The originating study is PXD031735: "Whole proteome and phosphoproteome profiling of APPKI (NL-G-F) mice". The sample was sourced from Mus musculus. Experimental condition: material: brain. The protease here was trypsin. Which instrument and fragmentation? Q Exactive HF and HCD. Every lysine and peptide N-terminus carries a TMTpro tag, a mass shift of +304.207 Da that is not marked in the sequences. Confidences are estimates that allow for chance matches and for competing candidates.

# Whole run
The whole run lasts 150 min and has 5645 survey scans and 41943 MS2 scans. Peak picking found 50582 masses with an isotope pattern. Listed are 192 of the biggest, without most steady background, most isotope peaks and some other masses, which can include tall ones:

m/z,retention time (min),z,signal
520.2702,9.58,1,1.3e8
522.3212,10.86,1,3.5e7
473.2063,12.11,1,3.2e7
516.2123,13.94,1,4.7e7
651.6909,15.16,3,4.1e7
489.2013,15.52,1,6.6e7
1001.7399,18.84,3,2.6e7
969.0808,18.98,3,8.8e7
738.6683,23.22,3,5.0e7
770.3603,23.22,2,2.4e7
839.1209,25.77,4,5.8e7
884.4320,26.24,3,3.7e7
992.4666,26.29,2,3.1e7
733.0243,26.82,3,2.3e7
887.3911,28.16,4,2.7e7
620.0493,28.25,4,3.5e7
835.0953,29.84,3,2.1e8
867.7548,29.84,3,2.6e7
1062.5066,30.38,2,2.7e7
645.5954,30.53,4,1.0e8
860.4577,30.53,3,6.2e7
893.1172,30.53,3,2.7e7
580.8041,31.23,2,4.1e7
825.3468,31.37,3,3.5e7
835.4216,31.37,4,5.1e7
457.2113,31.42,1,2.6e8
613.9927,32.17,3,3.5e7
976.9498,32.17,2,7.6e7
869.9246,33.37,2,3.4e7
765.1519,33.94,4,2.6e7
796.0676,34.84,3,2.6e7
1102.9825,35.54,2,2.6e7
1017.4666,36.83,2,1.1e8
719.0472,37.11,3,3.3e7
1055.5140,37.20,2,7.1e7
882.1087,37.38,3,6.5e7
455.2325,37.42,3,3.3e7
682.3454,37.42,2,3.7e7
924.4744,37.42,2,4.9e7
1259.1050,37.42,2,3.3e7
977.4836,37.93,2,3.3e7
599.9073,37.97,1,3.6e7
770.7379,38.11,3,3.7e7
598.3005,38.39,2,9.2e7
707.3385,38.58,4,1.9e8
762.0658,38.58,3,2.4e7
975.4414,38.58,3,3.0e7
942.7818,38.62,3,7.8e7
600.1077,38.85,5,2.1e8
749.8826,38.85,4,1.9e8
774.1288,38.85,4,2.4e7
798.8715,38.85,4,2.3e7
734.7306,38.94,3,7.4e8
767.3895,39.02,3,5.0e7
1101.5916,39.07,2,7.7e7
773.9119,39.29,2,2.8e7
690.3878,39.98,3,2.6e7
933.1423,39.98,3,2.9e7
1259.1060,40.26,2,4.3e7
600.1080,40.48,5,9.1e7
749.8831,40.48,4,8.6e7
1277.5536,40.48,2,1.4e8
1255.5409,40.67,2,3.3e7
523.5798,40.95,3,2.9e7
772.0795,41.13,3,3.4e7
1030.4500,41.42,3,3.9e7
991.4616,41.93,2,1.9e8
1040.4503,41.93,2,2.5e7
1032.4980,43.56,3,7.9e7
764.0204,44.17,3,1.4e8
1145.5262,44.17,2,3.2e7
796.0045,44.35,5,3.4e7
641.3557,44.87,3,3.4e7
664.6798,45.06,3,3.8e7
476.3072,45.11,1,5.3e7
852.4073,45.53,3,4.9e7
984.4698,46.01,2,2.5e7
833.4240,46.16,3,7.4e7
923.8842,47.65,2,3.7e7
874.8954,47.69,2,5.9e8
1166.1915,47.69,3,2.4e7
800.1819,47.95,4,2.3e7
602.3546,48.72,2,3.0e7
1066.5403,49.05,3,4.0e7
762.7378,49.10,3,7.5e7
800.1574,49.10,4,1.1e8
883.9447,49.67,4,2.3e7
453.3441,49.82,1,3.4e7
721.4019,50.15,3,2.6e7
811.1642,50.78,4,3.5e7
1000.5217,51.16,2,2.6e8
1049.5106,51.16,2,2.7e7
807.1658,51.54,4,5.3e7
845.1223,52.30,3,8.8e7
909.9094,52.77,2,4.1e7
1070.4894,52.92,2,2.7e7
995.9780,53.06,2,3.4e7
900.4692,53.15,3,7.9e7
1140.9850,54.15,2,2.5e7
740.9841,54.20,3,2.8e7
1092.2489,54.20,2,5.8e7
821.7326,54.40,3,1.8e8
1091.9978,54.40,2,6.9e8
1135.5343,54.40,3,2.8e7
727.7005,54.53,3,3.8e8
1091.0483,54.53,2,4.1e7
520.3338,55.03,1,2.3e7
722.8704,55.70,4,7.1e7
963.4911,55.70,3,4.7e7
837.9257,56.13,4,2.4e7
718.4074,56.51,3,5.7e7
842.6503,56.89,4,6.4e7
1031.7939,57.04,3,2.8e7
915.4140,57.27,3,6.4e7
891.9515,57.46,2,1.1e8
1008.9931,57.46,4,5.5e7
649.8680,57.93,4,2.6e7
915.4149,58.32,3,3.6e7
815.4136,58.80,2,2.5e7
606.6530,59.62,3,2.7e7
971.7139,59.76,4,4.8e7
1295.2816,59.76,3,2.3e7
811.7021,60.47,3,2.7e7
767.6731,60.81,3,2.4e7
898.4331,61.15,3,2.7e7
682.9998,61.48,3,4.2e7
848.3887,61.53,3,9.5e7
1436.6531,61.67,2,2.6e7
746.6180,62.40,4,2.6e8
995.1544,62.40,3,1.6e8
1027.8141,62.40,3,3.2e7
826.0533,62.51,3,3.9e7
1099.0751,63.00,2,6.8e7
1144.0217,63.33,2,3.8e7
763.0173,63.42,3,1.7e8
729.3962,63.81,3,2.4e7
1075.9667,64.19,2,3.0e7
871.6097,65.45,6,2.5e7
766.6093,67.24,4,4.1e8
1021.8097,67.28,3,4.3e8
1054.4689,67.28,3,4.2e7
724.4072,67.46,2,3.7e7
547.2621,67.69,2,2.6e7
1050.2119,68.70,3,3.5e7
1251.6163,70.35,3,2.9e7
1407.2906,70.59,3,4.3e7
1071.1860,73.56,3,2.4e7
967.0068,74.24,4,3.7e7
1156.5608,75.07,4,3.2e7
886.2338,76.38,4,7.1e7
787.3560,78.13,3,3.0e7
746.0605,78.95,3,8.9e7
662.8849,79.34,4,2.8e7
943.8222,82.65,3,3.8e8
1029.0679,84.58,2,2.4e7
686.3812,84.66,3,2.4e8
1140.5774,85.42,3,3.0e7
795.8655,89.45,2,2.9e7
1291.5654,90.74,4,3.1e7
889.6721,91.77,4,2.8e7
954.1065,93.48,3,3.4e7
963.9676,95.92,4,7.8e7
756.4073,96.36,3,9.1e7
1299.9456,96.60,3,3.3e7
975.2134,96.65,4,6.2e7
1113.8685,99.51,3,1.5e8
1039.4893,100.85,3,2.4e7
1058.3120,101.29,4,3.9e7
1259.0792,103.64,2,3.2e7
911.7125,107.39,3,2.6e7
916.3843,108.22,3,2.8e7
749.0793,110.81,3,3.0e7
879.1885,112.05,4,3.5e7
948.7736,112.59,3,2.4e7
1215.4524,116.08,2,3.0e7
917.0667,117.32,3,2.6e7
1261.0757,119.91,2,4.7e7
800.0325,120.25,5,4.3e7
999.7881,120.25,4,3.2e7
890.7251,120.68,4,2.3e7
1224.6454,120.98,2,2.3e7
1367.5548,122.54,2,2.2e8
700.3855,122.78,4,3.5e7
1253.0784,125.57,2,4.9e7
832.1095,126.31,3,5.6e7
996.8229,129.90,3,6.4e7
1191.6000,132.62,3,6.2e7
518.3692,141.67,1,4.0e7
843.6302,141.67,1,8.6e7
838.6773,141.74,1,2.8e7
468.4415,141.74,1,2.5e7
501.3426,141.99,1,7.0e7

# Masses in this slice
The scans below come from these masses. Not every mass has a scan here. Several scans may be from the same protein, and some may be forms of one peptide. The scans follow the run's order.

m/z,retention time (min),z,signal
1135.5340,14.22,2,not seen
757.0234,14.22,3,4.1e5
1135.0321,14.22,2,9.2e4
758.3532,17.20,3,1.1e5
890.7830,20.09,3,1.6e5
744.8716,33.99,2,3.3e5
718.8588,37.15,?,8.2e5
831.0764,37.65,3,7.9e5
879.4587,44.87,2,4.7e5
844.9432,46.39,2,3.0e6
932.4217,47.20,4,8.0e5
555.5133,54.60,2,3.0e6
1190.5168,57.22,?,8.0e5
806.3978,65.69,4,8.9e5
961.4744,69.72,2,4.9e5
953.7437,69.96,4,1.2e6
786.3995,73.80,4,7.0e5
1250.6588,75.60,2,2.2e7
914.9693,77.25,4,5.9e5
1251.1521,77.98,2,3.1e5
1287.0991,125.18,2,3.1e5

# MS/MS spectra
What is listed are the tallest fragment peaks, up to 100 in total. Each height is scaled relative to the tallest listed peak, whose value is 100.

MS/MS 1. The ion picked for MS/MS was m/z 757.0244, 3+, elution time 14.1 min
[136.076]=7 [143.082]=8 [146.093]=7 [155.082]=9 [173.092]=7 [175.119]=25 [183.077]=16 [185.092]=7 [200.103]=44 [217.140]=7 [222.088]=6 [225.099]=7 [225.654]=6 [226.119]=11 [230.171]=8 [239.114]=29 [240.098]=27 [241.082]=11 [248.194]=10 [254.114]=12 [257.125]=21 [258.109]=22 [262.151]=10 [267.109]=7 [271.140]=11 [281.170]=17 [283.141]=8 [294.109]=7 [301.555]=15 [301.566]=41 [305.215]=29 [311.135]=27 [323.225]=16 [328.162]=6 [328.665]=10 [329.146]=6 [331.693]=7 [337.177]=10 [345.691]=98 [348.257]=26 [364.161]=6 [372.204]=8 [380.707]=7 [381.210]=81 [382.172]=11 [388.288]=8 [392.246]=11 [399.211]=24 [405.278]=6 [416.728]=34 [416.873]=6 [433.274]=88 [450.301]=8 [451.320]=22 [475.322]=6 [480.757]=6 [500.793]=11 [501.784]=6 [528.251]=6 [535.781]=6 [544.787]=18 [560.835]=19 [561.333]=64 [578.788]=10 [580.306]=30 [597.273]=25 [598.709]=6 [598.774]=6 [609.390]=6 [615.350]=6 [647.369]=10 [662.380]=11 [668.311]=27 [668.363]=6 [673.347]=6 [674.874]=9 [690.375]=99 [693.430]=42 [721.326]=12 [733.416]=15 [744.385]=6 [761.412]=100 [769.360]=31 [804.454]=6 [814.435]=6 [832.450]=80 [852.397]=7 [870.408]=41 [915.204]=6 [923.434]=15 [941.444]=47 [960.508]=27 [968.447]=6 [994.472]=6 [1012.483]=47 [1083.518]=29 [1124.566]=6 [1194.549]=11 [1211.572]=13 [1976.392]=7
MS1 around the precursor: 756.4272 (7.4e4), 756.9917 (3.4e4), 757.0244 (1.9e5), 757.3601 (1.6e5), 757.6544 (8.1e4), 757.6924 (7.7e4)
Ion assignments: y1 +R at 175.12; y2 +S at 262.15; y3 +H at 399.21; y4 +E at 528.25; b1 +Q at 433.27; b2 +Q at 561.33; b3 +E at 690.38; b4 +A at 761.41; b5 +A at 832.45; b6 +Q at 960.51; y5-98 at 597.27; y6-98 at 668.31; y7-98 at 769.36; y8-98 at 870.41; y9-98 at 941.44; y10-98 at 1012.48; y11-98 at 1083.52; y12-98 at 1211.57; b3-17 at 673.35; b4-17 at 744.39; b5-18 at 814.44; a1 at 405.28; a3 at 662.38; a4 at 733.42; a5 at 804.45; internal-AA at 143.08; internal-AT-18 at 155.08; internal-AT at 173.09; internal-AQ at 200.10; internal-HS at 225.10; internal-EH-28 at 239.11; internal-QE-18 at 240.10; internal-QQ at 257.13; internal-QE at 258.11; internal-EH at 267.11; internal-AAQ at 271.14; internal-QEA-18 at 311.14; internal-AQQ at 328.16; internal-QEA at 329.15; cleaved tag at 305.22
Rank 1: QQEAAQQAAATTAS[+79.9663]EHSR
Assignment confidence: very strong
Other contenders: none in contention

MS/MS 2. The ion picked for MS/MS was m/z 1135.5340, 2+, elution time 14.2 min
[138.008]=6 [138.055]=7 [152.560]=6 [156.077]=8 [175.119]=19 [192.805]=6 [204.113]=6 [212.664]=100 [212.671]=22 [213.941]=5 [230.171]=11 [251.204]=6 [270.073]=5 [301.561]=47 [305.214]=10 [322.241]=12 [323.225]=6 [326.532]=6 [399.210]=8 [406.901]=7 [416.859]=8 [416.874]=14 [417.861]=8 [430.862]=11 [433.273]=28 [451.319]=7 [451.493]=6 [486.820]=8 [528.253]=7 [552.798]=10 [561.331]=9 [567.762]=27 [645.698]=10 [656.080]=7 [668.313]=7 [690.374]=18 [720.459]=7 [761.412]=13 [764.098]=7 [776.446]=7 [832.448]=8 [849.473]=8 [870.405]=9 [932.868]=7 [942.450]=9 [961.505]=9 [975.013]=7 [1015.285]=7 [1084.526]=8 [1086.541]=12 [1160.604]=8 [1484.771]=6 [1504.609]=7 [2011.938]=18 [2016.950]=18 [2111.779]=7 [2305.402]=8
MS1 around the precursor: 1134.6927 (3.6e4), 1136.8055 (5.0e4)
Ion assignments: y1 +R at 175.12; y3 +HS at 399.21; y4 +E at 528.25; b1 +Q at 433.27; b2 +Q at 561.33; b3 +E at 690.37; b4 +A at 761.41; b5 +A at 832.45; y6-98 at 668.31; y8-98 at 870.41; cleaved tag at 305.21
Rank 1: QQEAAQQAAATTAS[+79.9663]EHSR selected as M+1
Assignment confidence: strong
Other contenders: QQEAAQQAAAT[+79.9663]TASEHSR selected as M+1 - very weak; QQEAAQQAAATT[+79.9663]ASEHSR selected as M+1 - very weak
These differ only in where the modification sits.

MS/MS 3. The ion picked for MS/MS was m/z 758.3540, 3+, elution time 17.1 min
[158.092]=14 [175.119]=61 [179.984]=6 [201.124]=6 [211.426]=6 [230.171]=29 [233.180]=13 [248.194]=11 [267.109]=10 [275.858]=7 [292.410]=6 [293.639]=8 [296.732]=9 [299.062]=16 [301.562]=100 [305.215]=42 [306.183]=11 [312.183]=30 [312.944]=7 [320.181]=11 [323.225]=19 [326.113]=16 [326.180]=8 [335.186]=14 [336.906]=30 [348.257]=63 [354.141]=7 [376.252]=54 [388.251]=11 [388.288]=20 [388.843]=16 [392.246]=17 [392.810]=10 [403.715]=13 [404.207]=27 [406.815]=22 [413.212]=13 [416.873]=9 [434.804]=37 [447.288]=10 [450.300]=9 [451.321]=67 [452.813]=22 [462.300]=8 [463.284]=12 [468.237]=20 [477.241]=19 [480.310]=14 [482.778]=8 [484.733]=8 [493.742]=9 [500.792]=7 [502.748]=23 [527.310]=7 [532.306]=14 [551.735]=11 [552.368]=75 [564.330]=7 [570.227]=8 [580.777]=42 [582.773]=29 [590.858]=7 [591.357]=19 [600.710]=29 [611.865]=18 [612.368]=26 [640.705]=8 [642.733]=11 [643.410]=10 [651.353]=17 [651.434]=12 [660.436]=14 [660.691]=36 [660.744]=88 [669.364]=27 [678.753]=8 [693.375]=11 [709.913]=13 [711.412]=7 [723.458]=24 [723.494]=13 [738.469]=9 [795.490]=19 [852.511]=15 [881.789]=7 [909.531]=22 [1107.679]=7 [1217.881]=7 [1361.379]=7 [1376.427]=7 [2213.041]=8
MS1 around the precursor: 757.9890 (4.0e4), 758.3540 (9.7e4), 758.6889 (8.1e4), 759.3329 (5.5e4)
Ion assignments: y1 +K at 451.32; y2 +T at 552.37; y3 +V at 651.43; y4 +S at 738.47; y5 +G at 795.49; y6 +G at 852.51; y7 +G at 909.53; b1 +A at 376.25; b2 +S at 463.28; b3-98 at 532.31; b4-98 at 669.36; b4-98^2+ at 335.19; a1 at 348.26; cleaved tag at 305.22
Rank 1: ASS[+79.9663]HS[+79.9663]SQSQGGGSVTK
Assignment confidence: weak
Other contenders: ASS[+79.9663]HSS[+79.9663]QSQGGGSVTK - very weak; ASS[+79.9663]HSSQS[+79.9663]QGGGSVTK - very weak
These differ only in where the modification sits.

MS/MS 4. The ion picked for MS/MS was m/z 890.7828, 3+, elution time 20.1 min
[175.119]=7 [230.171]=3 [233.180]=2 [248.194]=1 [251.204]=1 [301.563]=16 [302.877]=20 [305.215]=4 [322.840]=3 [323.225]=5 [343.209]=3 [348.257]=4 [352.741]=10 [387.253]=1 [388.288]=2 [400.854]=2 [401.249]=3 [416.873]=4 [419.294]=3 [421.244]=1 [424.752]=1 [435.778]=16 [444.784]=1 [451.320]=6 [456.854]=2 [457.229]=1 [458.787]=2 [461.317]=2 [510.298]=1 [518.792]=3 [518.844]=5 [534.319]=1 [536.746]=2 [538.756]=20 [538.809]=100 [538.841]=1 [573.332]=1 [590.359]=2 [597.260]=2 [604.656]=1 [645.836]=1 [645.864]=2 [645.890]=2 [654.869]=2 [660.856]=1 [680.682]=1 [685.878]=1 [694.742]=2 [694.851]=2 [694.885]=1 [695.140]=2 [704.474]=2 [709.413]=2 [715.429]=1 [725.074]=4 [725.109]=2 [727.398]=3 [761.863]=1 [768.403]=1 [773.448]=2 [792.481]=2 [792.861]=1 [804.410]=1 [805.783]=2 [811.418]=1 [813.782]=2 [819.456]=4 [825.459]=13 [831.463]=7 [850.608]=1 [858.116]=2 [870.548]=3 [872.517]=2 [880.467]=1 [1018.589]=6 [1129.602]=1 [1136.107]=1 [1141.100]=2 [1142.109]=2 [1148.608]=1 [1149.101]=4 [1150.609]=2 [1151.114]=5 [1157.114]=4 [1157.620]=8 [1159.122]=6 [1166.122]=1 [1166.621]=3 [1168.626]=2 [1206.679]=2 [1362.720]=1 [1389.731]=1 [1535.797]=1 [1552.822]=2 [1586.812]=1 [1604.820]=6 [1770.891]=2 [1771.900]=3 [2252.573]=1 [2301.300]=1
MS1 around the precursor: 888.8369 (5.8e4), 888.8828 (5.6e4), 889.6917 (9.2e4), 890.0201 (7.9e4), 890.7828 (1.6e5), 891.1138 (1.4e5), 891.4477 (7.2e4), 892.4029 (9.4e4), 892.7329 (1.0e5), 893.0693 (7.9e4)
Ion assignments: y1 +R at 175.12; y3 +PK at 704.47; y3^2+ at 352.74; b1 +R at 461.32; b2 +E at 590.36; b6 at 1018.59; b9^2+ +SQS at 660.86; b11 +SQ at 1535.80; b11^2+ at 768.40; y4-98^2+ at 387.25; y5-98 at 870.55; y5-98^2+ at 435.78; b2-17 at 573.33; b4-17 at 773.45; b5-17 at 872.52; b10-18 at 1389.73; b12-98 at 1604.82; parent-98^3+ at 858.12; cleaved tag at 305.22
Rank 1: RETVVESQSSQS[+79.9663]PS[+79.9663]PKR
Assignment confidence: strong
Other contenders: none in contention

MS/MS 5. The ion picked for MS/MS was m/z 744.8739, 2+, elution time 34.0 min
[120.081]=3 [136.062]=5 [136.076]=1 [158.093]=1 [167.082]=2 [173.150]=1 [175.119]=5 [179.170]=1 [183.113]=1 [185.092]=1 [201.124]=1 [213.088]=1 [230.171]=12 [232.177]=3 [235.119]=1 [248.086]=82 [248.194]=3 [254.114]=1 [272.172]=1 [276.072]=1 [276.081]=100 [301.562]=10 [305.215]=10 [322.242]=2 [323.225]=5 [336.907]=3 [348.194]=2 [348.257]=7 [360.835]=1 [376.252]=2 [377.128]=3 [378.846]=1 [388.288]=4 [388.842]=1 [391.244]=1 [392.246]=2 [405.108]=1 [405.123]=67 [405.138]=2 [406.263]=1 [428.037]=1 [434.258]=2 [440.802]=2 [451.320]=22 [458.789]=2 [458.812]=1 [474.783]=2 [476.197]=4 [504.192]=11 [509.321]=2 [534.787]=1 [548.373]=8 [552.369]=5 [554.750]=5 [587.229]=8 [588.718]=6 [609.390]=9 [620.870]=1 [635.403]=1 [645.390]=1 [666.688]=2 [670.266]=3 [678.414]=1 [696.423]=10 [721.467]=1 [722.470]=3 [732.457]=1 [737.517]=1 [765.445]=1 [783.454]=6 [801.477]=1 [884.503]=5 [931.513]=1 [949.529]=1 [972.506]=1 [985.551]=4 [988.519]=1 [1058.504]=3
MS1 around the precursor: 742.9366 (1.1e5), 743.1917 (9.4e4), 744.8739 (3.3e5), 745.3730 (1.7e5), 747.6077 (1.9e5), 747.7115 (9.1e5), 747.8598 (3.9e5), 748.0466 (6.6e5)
Ion assignments: y1 +K at 451.32; y2 +T at 552.37; y3 +G at 609.39; y4 +S at 696.42; y5 +S at 783.45; b1 +S at 392.25; y4-18 at 678.41; y5-18 at 765.45; cleaved tag at 305.22
Rank 1: SM[+15.9949]S[+79.9663]SSGTK
Assignment confidence: strong
Other contenders: none in contention

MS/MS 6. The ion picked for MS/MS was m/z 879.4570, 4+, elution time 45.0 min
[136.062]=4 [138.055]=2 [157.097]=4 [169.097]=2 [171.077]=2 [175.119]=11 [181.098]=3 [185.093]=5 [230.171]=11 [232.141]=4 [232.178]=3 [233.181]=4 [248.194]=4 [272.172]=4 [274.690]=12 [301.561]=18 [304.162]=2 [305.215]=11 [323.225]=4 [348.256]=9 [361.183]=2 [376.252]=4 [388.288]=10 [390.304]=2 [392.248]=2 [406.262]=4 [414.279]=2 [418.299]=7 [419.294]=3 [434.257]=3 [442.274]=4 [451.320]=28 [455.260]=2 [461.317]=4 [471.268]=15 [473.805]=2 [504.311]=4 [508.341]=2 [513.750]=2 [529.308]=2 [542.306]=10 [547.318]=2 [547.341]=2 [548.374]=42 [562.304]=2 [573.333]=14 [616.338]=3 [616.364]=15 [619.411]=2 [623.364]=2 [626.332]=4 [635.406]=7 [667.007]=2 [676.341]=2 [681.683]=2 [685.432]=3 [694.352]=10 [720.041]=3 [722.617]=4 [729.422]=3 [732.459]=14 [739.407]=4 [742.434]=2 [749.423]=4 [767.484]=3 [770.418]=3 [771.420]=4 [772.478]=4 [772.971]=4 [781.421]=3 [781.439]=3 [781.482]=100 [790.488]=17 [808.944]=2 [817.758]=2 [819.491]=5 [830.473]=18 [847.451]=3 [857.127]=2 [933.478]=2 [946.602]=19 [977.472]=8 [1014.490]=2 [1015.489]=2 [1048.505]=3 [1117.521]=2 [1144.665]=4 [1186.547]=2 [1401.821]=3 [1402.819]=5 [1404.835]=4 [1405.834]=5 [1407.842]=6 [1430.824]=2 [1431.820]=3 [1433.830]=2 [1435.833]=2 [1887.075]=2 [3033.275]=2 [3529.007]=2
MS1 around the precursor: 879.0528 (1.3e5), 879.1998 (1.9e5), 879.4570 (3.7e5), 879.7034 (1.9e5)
Ion assignments: y1 +K at 451.32; y2 +P at 548.37; y2^2+ at 274.69; y3 +S at 635.41; y4 +P at 732.46; y5 +S at 819.49; b1 +A at 376.25; b2 +Q at 504.31; y9-18^2+ at 616.34; b3-98 at 573.33; a1 at 348.26; cleaved tag at 305.22
Rank 1: AQS[+79.9663]PS[+79.9663]PKRETVVESQSSQSPSPK selected as M+1
Assignment confidence: weak
Other contenders: AQS[+79.9663]PSPKRETVVESQS[+79.9663]SQSPSPK selected as M+1 - very weak; AQS[+79.9663]PSPKRET[+79.9663]VVESQSSQSPSPK selected as M+1 - very weak; AQS[+79.9663]PSPKRETVVESQSS[+79.9663]QSPSPK selected as M+1 - very weak
These differ only in where the modification sits.

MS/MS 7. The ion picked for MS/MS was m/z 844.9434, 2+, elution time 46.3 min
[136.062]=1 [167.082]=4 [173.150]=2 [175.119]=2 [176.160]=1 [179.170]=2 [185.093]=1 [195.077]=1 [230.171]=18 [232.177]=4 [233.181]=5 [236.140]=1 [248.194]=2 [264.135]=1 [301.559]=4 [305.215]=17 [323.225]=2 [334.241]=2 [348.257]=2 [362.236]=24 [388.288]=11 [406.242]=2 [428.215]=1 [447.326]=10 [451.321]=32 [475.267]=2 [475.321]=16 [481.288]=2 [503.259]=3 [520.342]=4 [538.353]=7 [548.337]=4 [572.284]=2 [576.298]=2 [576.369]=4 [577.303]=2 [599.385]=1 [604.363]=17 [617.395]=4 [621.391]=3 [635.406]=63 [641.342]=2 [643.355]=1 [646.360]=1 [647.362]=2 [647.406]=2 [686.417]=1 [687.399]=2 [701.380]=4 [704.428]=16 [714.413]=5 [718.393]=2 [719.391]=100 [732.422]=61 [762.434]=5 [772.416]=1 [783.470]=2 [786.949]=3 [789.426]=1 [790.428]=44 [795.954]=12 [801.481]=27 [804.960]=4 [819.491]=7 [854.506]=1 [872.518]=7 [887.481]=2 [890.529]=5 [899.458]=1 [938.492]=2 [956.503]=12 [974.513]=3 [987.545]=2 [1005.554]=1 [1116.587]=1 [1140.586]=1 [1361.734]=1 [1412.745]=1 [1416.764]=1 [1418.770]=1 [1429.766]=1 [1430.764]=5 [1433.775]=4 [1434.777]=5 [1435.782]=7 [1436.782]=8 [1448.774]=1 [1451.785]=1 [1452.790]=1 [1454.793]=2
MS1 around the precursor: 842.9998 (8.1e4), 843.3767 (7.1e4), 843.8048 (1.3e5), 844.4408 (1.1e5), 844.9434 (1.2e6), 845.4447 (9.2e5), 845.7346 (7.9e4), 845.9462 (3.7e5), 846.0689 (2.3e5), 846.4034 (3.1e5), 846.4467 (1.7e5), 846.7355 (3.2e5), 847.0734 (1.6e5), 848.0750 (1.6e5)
Ion assignments: y1 +K at 451.32; y2 +S at 538.35; y3 +P at 635.41; y5 +PS[+79.9663] at 899.46; b1 +G at 362.24; b2 +L at 475.32; b3 +E at 604.36; b4 +D at 719.39; b5 +A at 790.43; b6 +P at 887.48; y2-18 at 520.34; y3-18 at 617.40; y4-98 at 704.43; y5-98 at 801.48; y6-98 at 872.52; y7-98 at 987.55; y8-98 at 1116.59; b4-18 at 701.38; b5-18 at 772.42; b7-98 at 956.50; b9-98 at 1140.59; a1 at 334.24; a2 at 447.33; a3 at 576.37; a5 at 762.43; parent-98^2+ at 795.95; internal-PS-18 at 167.08; internal-PS at 185.09; cleaved tag at 305.22
Rank 1: GLEDAPS[+79.9663]PSK
Assignment confidence: very strong
Other contenders: none in contention

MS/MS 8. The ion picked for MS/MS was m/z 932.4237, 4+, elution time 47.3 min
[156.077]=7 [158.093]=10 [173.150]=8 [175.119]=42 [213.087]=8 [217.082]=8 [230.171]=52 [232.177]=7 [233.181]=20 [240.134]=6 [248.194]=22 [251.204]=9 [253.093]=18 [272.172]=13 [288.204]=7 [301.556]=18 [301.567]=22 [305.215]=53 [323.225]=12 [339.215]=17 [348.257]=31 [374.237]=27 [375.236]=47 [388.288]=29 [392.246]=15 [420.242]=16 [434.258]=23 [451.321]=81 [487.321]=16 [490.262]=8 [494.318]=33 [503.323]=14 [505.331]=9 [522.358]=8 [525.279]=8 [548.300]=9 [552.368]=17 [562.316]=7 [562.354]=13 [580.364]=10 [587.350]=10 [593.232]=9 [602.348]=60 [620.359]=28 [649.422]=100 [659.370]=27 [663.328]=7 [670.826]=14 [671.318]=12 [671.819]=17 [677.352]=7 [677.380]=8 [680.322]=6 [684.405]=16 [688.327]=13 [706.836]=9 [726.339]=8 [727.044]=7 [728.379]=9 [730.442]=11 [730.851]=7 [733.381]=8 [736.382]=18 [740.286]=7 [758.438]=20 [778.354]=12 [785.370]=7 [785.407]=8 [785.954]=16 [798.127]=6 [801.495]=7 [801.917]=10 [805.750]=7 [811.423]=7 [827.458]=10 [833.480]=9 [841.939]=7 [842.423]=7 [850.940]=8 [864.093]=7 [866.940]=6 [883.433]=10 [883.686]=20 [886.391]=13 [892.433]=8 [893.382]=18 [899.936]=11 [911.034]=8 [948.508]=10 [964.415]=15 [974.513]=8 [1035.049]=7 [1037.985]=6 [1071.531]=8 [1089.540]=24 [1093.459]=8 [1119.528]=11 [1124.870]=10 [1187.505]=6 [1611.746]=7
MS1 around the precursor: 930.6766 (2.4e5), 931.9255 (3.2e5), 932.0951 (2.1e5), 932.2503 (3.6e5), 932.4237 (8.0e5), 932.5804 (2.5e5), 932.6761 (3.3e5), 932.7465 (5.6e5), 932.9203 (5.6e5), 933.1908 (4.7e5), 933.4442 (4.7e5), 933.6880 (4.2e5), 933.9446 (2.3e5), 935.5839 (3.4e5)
Ion assignments: y1 +R at 175.12; y2 +I at 288.20; y3 +S at 375.24; y4 +D at 490.26; y12^2+ at 964.42; b1 +E at 434.26; b2 +Q at 562.32; b6 at 892.43; b10^2+ at 842.42; b11^2+ +D at 899.94; b13^2+ +EF at 1037.99; y1-17 at 158.09; y6-98 at 688.33; cleaved tag at 305.22
Rank 1: EQSGGEEKDDDEFHKS[+79.9663]ES[+79.9663]EDSIR selected as M+1
Assignment confidence: strong
Other contenders: none in contention

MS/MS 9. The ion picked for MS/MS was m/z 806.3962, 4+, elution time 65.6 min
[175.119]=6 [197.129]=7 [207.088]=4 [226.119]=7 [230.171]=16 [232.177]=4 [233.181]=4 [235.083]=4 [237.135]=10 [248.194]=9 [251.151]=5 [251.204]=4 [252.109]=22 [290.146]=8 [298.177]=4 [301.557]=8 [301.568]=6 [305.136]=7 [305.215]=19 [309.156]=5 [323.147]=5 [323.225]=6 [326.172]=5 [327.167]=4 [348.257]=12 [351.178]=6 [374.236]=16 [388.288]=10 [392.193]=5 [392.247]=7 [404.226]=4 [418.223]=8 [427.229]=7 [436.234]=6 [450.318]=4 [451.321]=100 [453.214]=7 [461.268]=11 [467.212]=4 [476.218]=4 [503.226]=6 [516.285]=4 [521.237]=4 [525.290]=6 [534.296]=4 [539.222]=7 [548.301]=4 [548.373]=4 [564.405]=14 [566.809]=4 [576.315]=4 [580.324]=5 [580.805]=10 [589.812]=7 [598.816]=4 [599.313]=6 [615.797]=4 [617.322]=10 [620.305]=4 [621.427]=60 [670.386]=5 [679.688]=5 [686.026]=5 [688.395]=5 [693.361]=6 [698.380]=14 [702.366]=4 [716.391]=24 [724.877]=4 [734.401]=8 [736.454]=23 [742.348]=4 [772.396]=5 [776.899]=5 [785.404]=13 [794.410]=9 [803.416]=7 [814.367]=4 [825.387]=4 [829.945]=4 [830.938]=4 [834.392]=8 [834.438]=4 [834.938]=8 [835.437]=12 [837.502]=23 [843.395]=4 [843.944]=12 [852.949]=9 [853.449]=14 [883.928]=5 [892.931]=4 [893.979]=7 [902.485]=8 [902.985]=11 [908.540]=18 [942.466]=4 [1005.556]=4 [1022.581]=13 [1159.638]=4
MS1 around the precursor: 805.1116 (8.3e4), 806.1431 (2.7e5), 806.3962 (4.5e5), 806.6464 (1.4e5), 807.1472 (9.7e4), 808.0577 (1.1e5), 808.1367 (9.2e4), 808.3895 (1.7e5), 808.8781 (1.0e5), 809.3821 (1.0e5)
Ion assignments: y1 +K at 451.32; y2 +I at 564.41; y3 +G at 621.43; y4 +D at 736.45; y5 +T at 837.50; y6 +A at 908.54; y7 +N at 1022.58; y8 +H at 1159.64; y8^2+ at 580.32; b1 +S at 392.25; y7-17 at 1005.56; y10-18^2+ at 670.39; b2-98 at 461.27; b3-98 at 548.30; b5-98 at 734.40; b5-18 at 814.37; b6-98^2+ at 436.23; b6-18^2+ at 476.22; internal-HNA at 323.15; internal-VHN at 351.18; cleaved tag at 305.22
Rank 1: SS[+79.9663]SSVHLM[+15.9949]EPQT[+79.9663]TVVHNATDGIK
Assignment confidence: very weak
Other contenders: SSS[+79.9663]SVHLM[+15.9949]EPQT[+79.9663]TVVHNATDGIK - very weak; SS[+79.9663]SSVHLM[+15.9949]EPQTT[+79.9663]VVHNATDGIK - very weak; SSS[+79.9663]SVHLM[+15.9949]EPQTT[+79.9663]VVHNATDGIK - very weak
These differ only in where the modification sits.

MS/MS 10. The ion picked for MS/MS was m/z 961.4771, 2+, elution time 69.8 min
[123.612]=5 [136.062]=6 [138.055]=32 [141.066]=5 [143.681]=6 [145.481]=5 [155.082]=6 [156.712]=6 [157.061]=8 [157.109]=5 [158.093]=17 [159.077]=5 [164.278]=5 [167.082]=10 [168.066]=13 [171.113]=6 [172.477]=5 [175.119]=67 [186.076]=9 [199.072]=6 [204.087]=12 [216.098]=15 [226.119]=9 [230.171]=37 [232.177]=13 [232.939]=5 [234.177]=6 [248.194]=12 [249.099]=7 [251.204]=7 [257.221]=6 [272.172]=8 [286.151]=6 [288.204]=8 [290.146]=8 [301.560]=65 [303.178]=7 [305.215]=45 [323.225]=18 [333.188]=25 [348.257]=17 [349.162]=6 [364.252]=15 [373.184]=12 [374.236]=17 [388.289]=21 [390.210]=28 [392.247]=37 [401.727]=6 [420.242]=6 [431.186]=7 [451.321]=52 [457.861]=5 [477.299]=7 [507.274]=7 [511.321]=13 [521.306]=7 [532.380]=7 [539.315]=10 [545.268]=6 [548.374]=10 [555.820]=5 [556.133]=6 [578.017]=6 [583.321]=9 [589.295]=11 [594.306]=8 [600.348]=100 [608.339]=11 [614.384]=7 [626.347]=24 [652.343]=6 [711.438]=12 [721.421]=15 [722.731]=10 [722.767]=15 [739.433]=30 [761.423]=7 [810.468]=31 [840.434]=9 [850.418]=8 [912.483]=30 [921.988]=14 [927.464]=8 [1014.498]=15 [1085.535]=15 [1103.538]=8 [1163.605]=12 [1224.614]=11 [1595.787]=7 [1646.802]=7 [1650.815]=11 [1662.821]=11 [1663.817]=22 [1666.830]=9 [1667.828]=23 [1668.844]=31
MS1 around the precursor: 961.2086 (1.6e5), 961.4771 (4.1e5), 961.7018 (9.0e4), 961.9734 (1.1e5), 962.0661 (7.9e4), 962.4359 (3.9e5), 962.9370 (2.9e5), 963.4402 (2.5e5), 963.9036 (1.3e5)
Ion assignments: y1 +R at 175.12; y2 +Q at 303.18; y3 +S at 390.21; y5 +PI at 600.35; b1 +S at 392.25; b2 +F at 539.32; b3 +S at 626.35; b4 +L at 739.43; b5 +A at 810.47; y1-18 at 157.11; y1-17 at 158.09; y2-17 at 286.15; y3-17 at 373.18; y5-17 at 583.32; y8-98 at 840.43; y9-98 at 927.46; y10-98 at 1014.50; y11-98 at 1085.54; b2-18 at 521.31; b3-18 at 608.34; b4-18 at 721.42; b10-98 at 1224.61; a1 at 364.25; a2 at 511.32; a4 at 711.44; parent-98^2+ at 912.48; cleaved tag at 305.22
Rank 1: SFSLASSGNS[+79.9663]PISQR
Assignment confidence: strong
Other contenders: none in contention

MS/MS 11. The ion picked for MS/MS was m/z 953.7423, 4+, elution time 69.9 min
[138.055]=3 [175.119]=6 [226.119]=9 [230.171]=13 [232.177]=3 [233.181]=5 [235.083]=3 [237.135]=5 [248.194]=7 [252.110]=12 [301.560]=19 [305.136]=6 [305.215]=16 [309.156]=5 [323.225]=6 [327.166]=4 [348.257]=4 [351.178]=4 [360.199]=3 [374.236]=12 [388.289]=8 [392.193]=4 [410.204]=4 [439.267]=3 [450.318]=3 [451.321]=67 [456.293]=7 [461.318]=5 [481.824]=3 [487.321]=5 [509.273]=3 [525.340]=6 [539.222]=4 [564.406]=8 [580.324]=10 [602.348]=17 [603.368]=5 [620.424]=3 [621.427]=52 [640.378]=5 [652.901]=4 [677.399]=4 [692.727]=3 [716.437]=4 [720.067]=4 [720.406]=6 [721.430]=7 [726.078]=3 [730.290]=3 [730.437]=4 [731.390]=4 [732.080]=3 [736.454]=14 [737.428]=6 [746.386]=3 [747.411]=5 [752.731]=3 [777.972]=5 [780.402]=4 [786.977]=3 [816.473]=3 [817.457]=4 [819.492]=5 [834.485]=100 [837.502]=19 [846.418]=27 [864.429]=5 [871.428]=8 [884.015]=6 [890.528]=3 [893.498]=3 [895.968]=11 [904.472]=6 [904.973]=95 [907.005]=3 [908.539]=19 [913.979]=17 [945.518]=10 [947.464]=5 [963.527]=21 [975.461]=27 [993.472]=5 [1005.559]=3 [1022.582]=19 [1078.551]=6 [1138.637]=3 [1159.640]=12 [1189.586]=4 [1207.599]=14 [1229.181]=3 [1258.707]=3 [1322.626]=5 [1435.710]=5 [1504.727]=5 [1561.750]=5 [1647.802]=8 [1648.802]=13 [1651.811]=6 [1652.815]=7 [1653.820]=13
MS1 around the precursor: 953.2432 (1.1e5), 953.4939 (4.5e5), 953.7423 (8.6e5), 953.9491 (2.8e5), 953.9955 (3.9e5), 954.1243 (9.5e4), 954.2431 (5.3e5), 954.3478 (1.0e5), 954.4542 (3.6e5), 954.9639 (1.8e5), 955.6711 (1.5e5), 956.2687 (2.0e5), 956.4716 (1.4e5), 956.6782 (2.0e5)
Ion assignments: y1 +K at 451.32; y2 +I at 564.41; y3 +G at 621.43; y4 +D at 736.45; y5 +T at 837.50; y6 +A at 908.54; y7 +N at 1022.58; y8 +H at 1159.64; y8^2+ at 580.32; y9 +V at 1258.71; b1 +R at 461.32; y5-18 at 819.49; y6-18 at 890.53; y7-17 at 1005.56; b3-98^2+ at 481.82; b4-98^2+ at 525.34; b8-98^2+ at 730.44; b9-98^2+ at 786.98; internal-VHN at 351.18; cleaved tag at 305.22
Rank 1: RKS[+79.9663]SSSVHLM[+15.9949]EPQT[+79.9663]TVVHNATDGIK selected as M+1
Assignment confidence: weak
Other contenders: RKS[+79.9663]SSSVHLM[+15.9949]EPQTT[+79.9663]VVHNATDGIK selected as M+1 - very weak; RKSS[+79.9663]SSVHLM[+15.9949]EPQT[+79.9663]TVVHNATDGIK selected as M+1 - very weak; RKSS[+79.9663]SSVHLM[+15.9949]EPQTT[+79.9663]VVHNATDGIK selected as M+1 - very weak
These differ only in where the modification sits.

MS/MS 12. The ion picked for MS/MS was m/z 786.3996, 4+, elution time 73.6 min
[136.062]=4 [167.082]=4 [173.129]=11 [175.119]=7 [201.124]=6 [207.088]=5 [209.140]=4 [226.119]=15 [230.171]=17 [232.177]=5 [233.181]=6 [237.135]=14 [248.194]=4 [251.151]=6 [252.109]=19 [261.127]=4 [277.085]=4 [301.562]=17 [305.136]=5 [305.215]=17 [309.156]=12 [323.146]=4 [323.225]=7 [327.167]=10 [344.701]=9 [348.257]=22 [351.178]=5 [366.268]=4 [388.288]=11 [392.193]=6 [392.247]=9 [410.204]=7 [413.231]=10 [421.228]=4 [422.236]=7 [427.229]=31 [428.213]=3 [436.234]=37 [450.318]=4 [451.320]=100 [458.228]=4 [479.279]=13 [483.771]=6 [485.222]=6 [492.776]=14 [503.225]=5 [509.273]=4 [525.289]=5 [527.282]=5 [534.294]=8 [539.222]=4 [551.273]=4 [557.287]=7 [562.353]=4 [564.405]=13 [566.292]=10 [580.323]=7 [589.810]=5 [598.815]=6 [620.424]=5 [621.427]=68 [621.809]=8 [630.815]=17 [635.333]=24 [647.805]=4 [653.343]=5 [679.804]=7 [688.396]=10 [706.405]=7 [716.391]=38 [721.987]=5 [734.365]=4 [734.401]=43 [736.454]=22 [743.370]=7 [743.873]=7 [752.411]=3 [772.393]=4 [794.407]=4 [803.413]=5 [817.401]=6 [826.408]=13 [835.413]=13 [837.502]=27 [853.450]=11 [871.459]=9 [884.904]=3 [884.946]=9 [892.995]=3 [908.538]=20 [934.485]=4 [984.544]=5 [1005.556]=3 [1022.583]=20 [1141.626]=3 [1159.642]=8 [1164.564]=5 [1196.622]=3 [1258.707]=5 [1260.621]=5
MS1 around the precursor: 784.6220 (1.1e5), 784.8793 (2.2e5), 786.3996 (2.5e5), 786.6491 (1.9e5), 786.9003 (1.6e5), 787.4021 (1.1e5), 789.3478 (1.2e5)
Ion assignments: y1 +K at 451.32; y2 +I at 564.41; y3 +G at 621.43; y4 +D at 736.45; y5 +T at 837.50; y6 +A at 908.54; y7 +N at 1022.58; y8 +H at 1159.64; y8^2+ at 580.32; y9 +V at 1258.71; y14^2+ at 893.00; b1 +S at 392.25; b2 +S at 479.28; b6^2+ at 485.22; b9^2+ +LM[+15.9949]E at 679.80; y7-17 at 1005.56; y8-18 at 1141.63; b4-98 at 635.33; b5-98 at 734.40; b6-98 at 871.46; b6-98^2+ at 436.23; b7-98 at 984.54; b7-98^2+ at 492.78; b8-98^2+ at 566.29; b9-98 at 1260.62; b9-98^2+ at 630.82; b11-98^2+ at 743.37; internal-TV-28 at 173.13; internal-TV at 201.12; internal-VH-28 at 209.14; internal-PQ at 226.12; internal-VH at 237.14; internal-HL at 251.15; internal-HN at 252.11; internal-LM[+15.9949] at 261.13; internal-M[+15.9949]E at 277.09; internal-PQT-18 at 309.16; internal-HNA at 323.15; internal-PQT at 327.17; internal-VHN at 351.18; internal-PQTT at 428.21; internal-PQTTV at 527.28; cleaved tag at 305.22; b11-98^2+ M+1 at 743.87
Rank 1: SSSS[+79.9663]VHLM[+15.9949]EPQTTVVHNATDGIK
Assignment confidence: weak
Other contenders: SSS[+79.9663]SVHLM[+15.9949]EPQTTVVHNATDGIK - weak
These differ only in where the modification sits.

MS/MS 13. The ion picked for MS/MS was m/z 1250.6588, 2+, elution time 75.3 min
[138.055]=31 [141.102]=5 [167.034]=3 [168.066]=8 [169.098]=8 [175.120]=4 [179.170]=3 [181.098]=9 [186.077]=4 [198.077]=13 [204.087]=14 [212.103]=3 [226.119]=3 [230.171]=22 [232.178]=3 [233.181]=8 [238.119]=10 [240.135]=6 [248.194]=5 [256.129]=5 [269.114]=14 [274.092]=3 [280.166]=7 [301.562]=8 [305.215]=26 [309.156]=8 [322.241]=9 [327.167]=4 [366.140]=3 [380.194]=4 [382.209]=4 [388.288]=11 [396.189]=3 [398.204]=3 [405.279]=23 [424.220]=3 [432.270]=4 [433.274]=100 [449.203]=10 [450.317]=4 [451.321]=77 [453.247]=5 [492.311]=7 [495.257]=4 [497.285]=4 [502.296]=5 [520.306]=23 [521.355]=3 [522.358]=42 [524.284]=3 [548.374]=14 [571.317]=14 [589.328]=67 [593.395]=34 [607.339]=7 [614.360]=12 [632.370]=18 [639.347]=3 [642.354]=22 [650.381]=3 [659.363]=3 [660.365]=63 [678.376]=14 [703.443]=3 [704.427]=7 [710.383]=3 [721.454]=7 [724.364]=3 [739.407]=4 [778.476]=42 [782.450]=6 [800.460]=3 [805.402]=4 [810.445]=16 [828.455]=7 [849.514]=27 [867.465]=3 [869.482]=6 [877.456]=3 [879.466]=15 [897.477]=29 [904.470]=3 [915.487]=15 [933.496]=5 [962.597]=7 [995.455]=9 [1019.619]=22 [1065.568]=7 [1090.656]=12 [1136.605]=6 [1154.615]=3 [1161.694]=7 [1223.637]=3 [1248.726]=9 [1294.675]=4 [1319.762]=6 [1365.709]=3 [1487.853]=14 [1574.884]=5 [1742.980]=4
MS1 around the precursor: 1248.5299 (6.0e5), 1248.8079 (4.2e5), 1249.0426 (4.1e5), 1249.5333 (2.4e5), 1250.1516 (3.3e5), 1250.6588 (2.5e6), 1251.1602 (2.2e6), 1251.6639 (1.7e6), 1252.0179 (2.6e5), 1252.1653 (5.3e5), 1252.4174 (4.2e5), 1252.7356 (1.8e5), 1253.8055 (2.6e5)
Ion assignments: y1 +K at 451.32; y2 +A at 522.36; y3 +A at 593.40; y4 +Q at 721.45; y5 +G at 778.48; y6 +A at 849.51; y7 +L at 962.60; y8 +G at 1019.62; y9 +A at 1090.66; y10 +A at 1161.69; y11 +S at 1248.73; y12 +A at 1319.76; y14 +PA at 1487.85; y15 +S at 1574.88; y17 +PA at 1742.98; b1 +Q at 433.27; b2 +S at 520.31; y4-18 at 703.44; y4-17 at 704.43; b2-18 at 502.30; b3-98 at 589.33; b4-98 at 660.37; b6-98 at 828.46; b7-98 at 915.49; b7-18 at 995.46; b10-98 at 1154.62; a1 at 405.28; a2 at 492.31; internal-AP-28 at 141.10; internal-AP at 169.10; internal-PAS-18 at 238.12; internal-APA at 240.14; internal-PAS at 256.13; internal-APAS at 327.17; internal-PAASA at 398.20; internal-PASPA at 424.22; internal-PASPAA at 495.26; cleaved tag at 305.22
Rank 1: QSS[+79.9663]APASPAASAAGLAGQAAK
Assignment confidence: weak
Other contenders: QSSAPAS[+79.9663]PAASAAGLAGQAAK - weak
These differ only in where the modification sits.

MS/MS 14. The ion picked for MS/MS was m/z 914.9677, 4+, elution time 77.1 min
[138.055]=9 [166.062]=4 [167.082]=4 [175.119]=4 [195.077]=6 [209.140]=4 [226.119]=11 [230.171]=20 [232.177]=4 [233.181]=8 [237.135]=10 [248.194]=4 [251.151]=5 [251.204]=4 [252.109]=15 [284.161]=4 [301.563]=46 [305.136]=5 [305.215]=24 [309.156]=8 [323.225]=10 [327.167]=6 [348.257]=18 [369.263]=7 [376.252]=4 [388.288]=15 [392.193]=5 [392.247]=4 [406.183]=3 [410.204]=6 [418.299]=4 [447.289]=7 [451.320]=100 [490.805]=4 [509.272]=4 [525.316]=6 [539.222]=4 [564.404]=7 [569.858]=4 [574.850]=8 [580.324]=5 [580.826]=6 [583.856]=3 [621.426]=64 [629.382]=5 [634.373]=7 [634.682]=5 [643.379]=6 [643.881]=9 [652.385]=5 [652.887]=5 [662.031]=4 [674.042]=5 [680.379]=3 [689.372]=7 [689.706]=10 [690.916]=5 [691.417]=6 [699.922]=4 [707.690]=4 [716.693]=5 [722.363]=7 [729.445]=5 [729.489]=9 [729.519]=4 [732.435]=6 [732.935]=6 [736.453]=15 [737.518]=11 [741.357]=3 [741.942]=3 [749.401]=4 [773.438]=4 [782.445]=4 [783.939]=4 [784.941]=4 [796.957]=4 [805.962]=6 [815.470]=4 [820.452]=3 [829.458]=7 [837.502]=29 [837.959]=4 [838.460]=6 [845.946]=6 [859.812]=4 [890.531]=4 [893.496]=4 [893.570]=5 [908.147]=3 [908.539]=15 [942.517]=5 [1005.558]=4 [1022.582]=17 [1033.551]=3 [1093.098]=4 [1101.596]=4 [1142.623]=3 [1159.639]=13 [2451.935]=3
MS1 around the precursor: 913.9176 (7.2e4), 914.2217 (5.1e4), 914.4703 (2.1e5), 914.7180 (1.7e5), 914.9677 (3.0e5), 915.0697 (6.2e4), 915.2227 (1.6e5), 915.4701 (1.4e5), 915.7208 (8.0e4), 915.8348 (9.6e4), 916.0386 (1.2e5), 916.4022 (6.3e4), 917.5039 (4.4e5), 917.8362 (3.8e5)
Ion assignments: y1 +K at 451.32; y2 +I at 564.40; y3 +G at 621.43; y4 +D at 736.45; y5 +T at 837.50; y6 +A at 908.54; y7 +N at 1022.58; y8 +H at 1159.64; y8^2+ at 580.32; b1 +K at 737.52; b1^2+ at 369.26; y6-18 at 890.53; y7-17 at 1005.56; y8-17 at 1142.62; b3-98 at 893.57; b3-98^2+ at 447.29; b4-98^2+ at 490.81; b6-98^2+ at 583.86; b7-98^2+ at 652.39; b8-17^2+ at 749.40; b9-98^2+ at 782.45; cleaved tag at 305.22; y8^2+ M+1 at 580.83; b7-98^2+ M+1 at 652.89
Rank 1: KSS[+79.9663]SSVHLM[+15.9949]EPQT[+79.9663]TVVHNATDGIK selected as M+2
Assignment confidence: very weak
Other contenders: KSS[+79.9663]SSVHLM[+15.9949]EPQTT[+79.9663]VVHNATDGIK selected as M+2 - very weak; KS[+79.9663]SSSVHLM[+15.9949]EPQT[+79.9663]TVVHNATDGIK selected as M+2 - very weak; KS[+79.9663]SSSVHLM[+15.9949]EPQTT[+79.9663]VVHNATDGIK selected as M+2 - very weak
These differ only in where the modification sits.

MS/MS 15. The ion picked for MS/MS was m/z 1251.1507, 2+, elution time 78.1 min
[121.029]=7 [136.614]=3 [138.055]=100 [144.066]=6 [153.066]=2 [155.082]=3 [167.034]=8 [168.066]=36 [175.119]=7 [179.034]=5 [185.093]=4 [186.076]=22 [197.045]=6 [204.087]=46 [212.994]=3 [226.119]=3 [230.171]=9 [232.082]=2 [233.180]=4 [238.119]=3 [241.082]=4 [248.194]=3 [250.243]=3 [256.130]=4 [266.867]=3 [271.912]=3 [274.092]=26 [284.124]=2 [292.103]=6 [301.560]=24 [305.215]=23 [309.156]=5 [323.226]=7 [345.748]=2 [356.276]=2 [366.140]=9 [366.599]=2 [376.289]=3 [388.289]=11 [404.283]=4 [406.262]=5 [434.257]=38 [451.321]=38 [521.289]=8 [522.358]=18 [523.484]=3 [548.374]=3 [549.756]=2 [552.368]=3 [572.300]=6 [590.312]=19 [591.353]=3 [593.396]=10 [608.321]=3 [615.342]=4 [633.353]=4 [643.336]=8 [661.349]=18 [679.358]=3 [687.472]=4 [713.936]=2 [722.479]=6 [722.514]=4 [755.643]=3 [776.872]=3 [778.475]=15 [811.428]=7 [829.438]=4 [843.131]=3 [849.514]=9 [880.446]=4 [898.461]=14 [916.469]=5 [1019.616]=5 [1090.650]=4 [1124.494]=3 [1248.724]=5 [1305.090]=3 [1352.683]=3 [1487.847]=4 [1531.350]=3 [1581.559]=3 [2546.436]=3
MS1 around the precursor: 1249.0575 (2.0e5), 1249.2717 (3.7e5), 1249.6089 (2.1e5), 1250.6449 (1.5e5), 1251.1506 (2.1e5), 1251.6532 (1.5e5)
Ion assignments: y1 +K at 451.32; y2 +A at 522.36; y3 +A at 593.40; y5 +GQ at 778.48; y6 +A at 849.51; y8 +GL at 1019.62; y9 +A at 1090.65; y11 +SA at 1248.72; y14 +PAA at 1487.85; b1 +Q[+0.9840] at 434.26; b3-98 at 590.31; b4-98 at 661.35; b6-98 at 829.44; b7-98 at 916.47; a1 at 406.26; internal-SAP-18 at 238.12; internal-SAP at 256.13; cleaved tag at 305.22
Rank 1: Q[+0.9840]S[+79.9663]SAPASPAASAAGLAGQAAK
Assignment confidence: strong
Other contenders: none in contention

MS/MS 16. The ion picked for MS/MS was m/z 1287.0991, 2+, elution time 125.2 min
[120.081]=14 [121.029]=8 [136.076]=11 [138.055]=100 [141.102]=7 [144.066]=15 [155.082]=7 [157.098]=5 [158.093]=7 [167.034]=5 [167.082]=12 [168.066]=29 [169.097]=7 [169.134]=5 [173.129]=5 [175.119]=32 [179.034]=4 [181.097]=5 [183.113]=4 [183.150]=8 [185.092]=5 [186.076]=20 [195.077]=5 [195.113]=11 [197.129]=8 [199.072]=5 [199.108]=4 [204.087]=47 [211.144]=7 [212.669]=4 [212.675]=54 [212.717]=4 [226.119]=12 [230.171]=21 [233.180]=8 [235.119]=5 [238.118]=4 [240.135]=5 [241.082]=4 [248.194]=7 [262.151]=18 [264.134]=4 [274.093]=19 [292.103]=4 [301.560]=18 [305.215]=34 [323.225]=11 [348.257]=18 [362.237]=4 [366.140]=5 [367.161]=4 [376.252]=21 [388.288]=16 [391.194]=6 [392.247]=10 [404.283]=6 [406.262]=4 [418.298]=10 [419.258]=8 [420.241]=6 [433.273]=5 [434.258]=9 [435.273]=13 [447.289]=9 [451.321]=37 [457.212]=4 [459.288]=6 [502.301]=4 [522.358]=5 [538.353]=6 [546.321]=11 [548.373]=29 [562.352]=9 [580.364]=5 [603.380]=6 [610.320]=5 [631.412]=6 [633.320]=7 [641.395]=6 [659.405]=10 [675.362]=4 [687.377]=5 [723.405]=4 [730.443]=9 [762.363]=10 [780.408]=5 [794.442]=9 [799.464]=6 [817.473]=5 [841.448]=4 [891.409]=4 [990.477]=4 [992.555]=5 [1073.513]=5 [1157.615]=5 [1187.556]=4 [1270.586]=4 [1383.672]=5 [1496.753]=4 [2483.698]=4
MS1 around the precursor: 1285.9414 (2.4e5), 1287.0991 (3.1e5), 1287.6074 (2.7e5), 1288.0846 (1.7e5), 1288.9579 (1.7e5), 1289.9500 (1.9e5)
Ion assignments: y1 +R at 175.12; y2 +S at 262.15; y3 +E at 391.19; y5 +LE at 633.32; y6 +E at 762.36; y7 +E at 891.41; y8 +V at 990.48; b1 +A at 376.25; b3 +M[+15.9949]S at 610.32; b4 +I at 723.41; b5 +A at 794.44; y1-17 at 158.09; y9-98 at 1073.51; y10-98 at 1187.56; b2-64 at 459.29; b3-64 at 546.32; b4-64 at 659.41; b5-64 at 730.44; a1 at 348.26; cleaved tag at 305.22
Rank 1: AM[+15.9949]SIAS[+79.9663]ILTNT[+79.9663]VEELEESR
Assignment confidence: moderate
Other contenders: AM[+15.9949]SIASILT[+79.9663]NT[+79.9663]VEELEESR - very weak
These differ only in where the modification sits.

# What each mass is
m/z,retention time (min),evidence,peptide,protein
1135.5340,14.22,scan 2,QQEAAQQAAATTAS[+79.9663]EHSR selected as M+1 (site uncertain),Scn1a
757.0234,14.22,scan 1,QQEAAQQAAATTAS[+79.9663]EHSR,Scn1a
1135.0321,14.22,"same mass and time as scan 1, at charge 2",QQEAAQQAAATTAS[+79.9663]EHSR,Scn1a
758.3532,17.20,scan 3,ASS[+79.9663]HS[+79.9663]SQSQGGGSVTK (site uncertain),Lmna
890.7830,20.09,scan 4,RETVVESQSSQS[+79.9663]PS[+79.9663]PKR,Scaf11
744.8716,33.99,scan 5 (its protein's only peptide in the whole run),SM[+15.9949]S[+79.9663]SSGTK,Eif2ak3 (rests on one peptide)
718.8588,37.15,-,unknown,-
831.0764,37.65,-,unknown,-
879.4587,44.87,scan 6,AQS[+79.9663]PS[+79.9663]PKRETVVESQSSQSPSPK selected as M+1 (only a guess),"Scaf11, if the peptide is right"
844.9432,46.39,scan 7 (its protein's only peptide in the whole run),GLEDAPS[+79.9663]PSK,Tspyl4 (rests on one peptide)
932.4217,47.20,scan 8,EQSGGEEKDDDEFHKS[+79.9663]ES[+79.9663]EDSIR selected as M+1,Scn1a
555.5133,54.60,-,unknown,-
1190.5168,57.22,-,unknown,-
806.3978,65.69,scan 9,SS[+79.9663]SSVHLM[+15.9949]EPQT[+79.9663]TVVHNATDGIK (only a guess),"Camk2g, if the peptide is right"
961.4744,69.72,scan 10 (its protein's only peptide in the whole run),SFSLASSGNS[+79.9663]PISQR,Osbpl11 (rests on one peptide)
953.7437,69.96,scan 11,RKS[+79.9663]SSSVHLM[+15.9949]EPQT[+79.9663]TVVHNATDGIK selected as M+1 (site uncertain),Camk2g
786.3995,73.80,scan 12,SSSS[+79.9663]VHLM[+15.9949]EPQTTVVHNATDGIK (site uncertain),Camk2g
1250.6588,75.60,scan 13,QSS[+79.9663]APASPAASAAGLAGQAAK (site uncertain),Camk2g
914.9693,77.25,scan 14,KSS[+79.9663]SSVHLM[+15.9949]EPQT[+79.9663]TVVHNATDGIK selected as M+2 (site uncertain),Camk2g
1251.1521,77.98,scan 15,Q[+0.9840]S[+79.9663]SAPASPAASAAGLAGQAAK,Camk2g
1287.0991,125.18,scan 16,AM[+15.9949]SIAS[+79.9663]ILTNT[+79.9663]VEELEESR (site uncertain),Scn1a

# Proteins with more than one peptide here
- Scans 1, 2, 8 and 16: 3 peptides of Sodium channel protein type 1 subunit alpha (Scn1a, A2APX8). These scans cover residues 454-471, 508-530 and 713-731 of its 2009 residues.
- Scans 11, 12, 13, 14 and 15: 4 peptides of Calcium/calmodulin-dependent protein kinase II gamma (Camk2g, A0A286YCB8). These scans cover residues 125-145 and 159-183 of its 224 residues. Scan 9 may belong here too.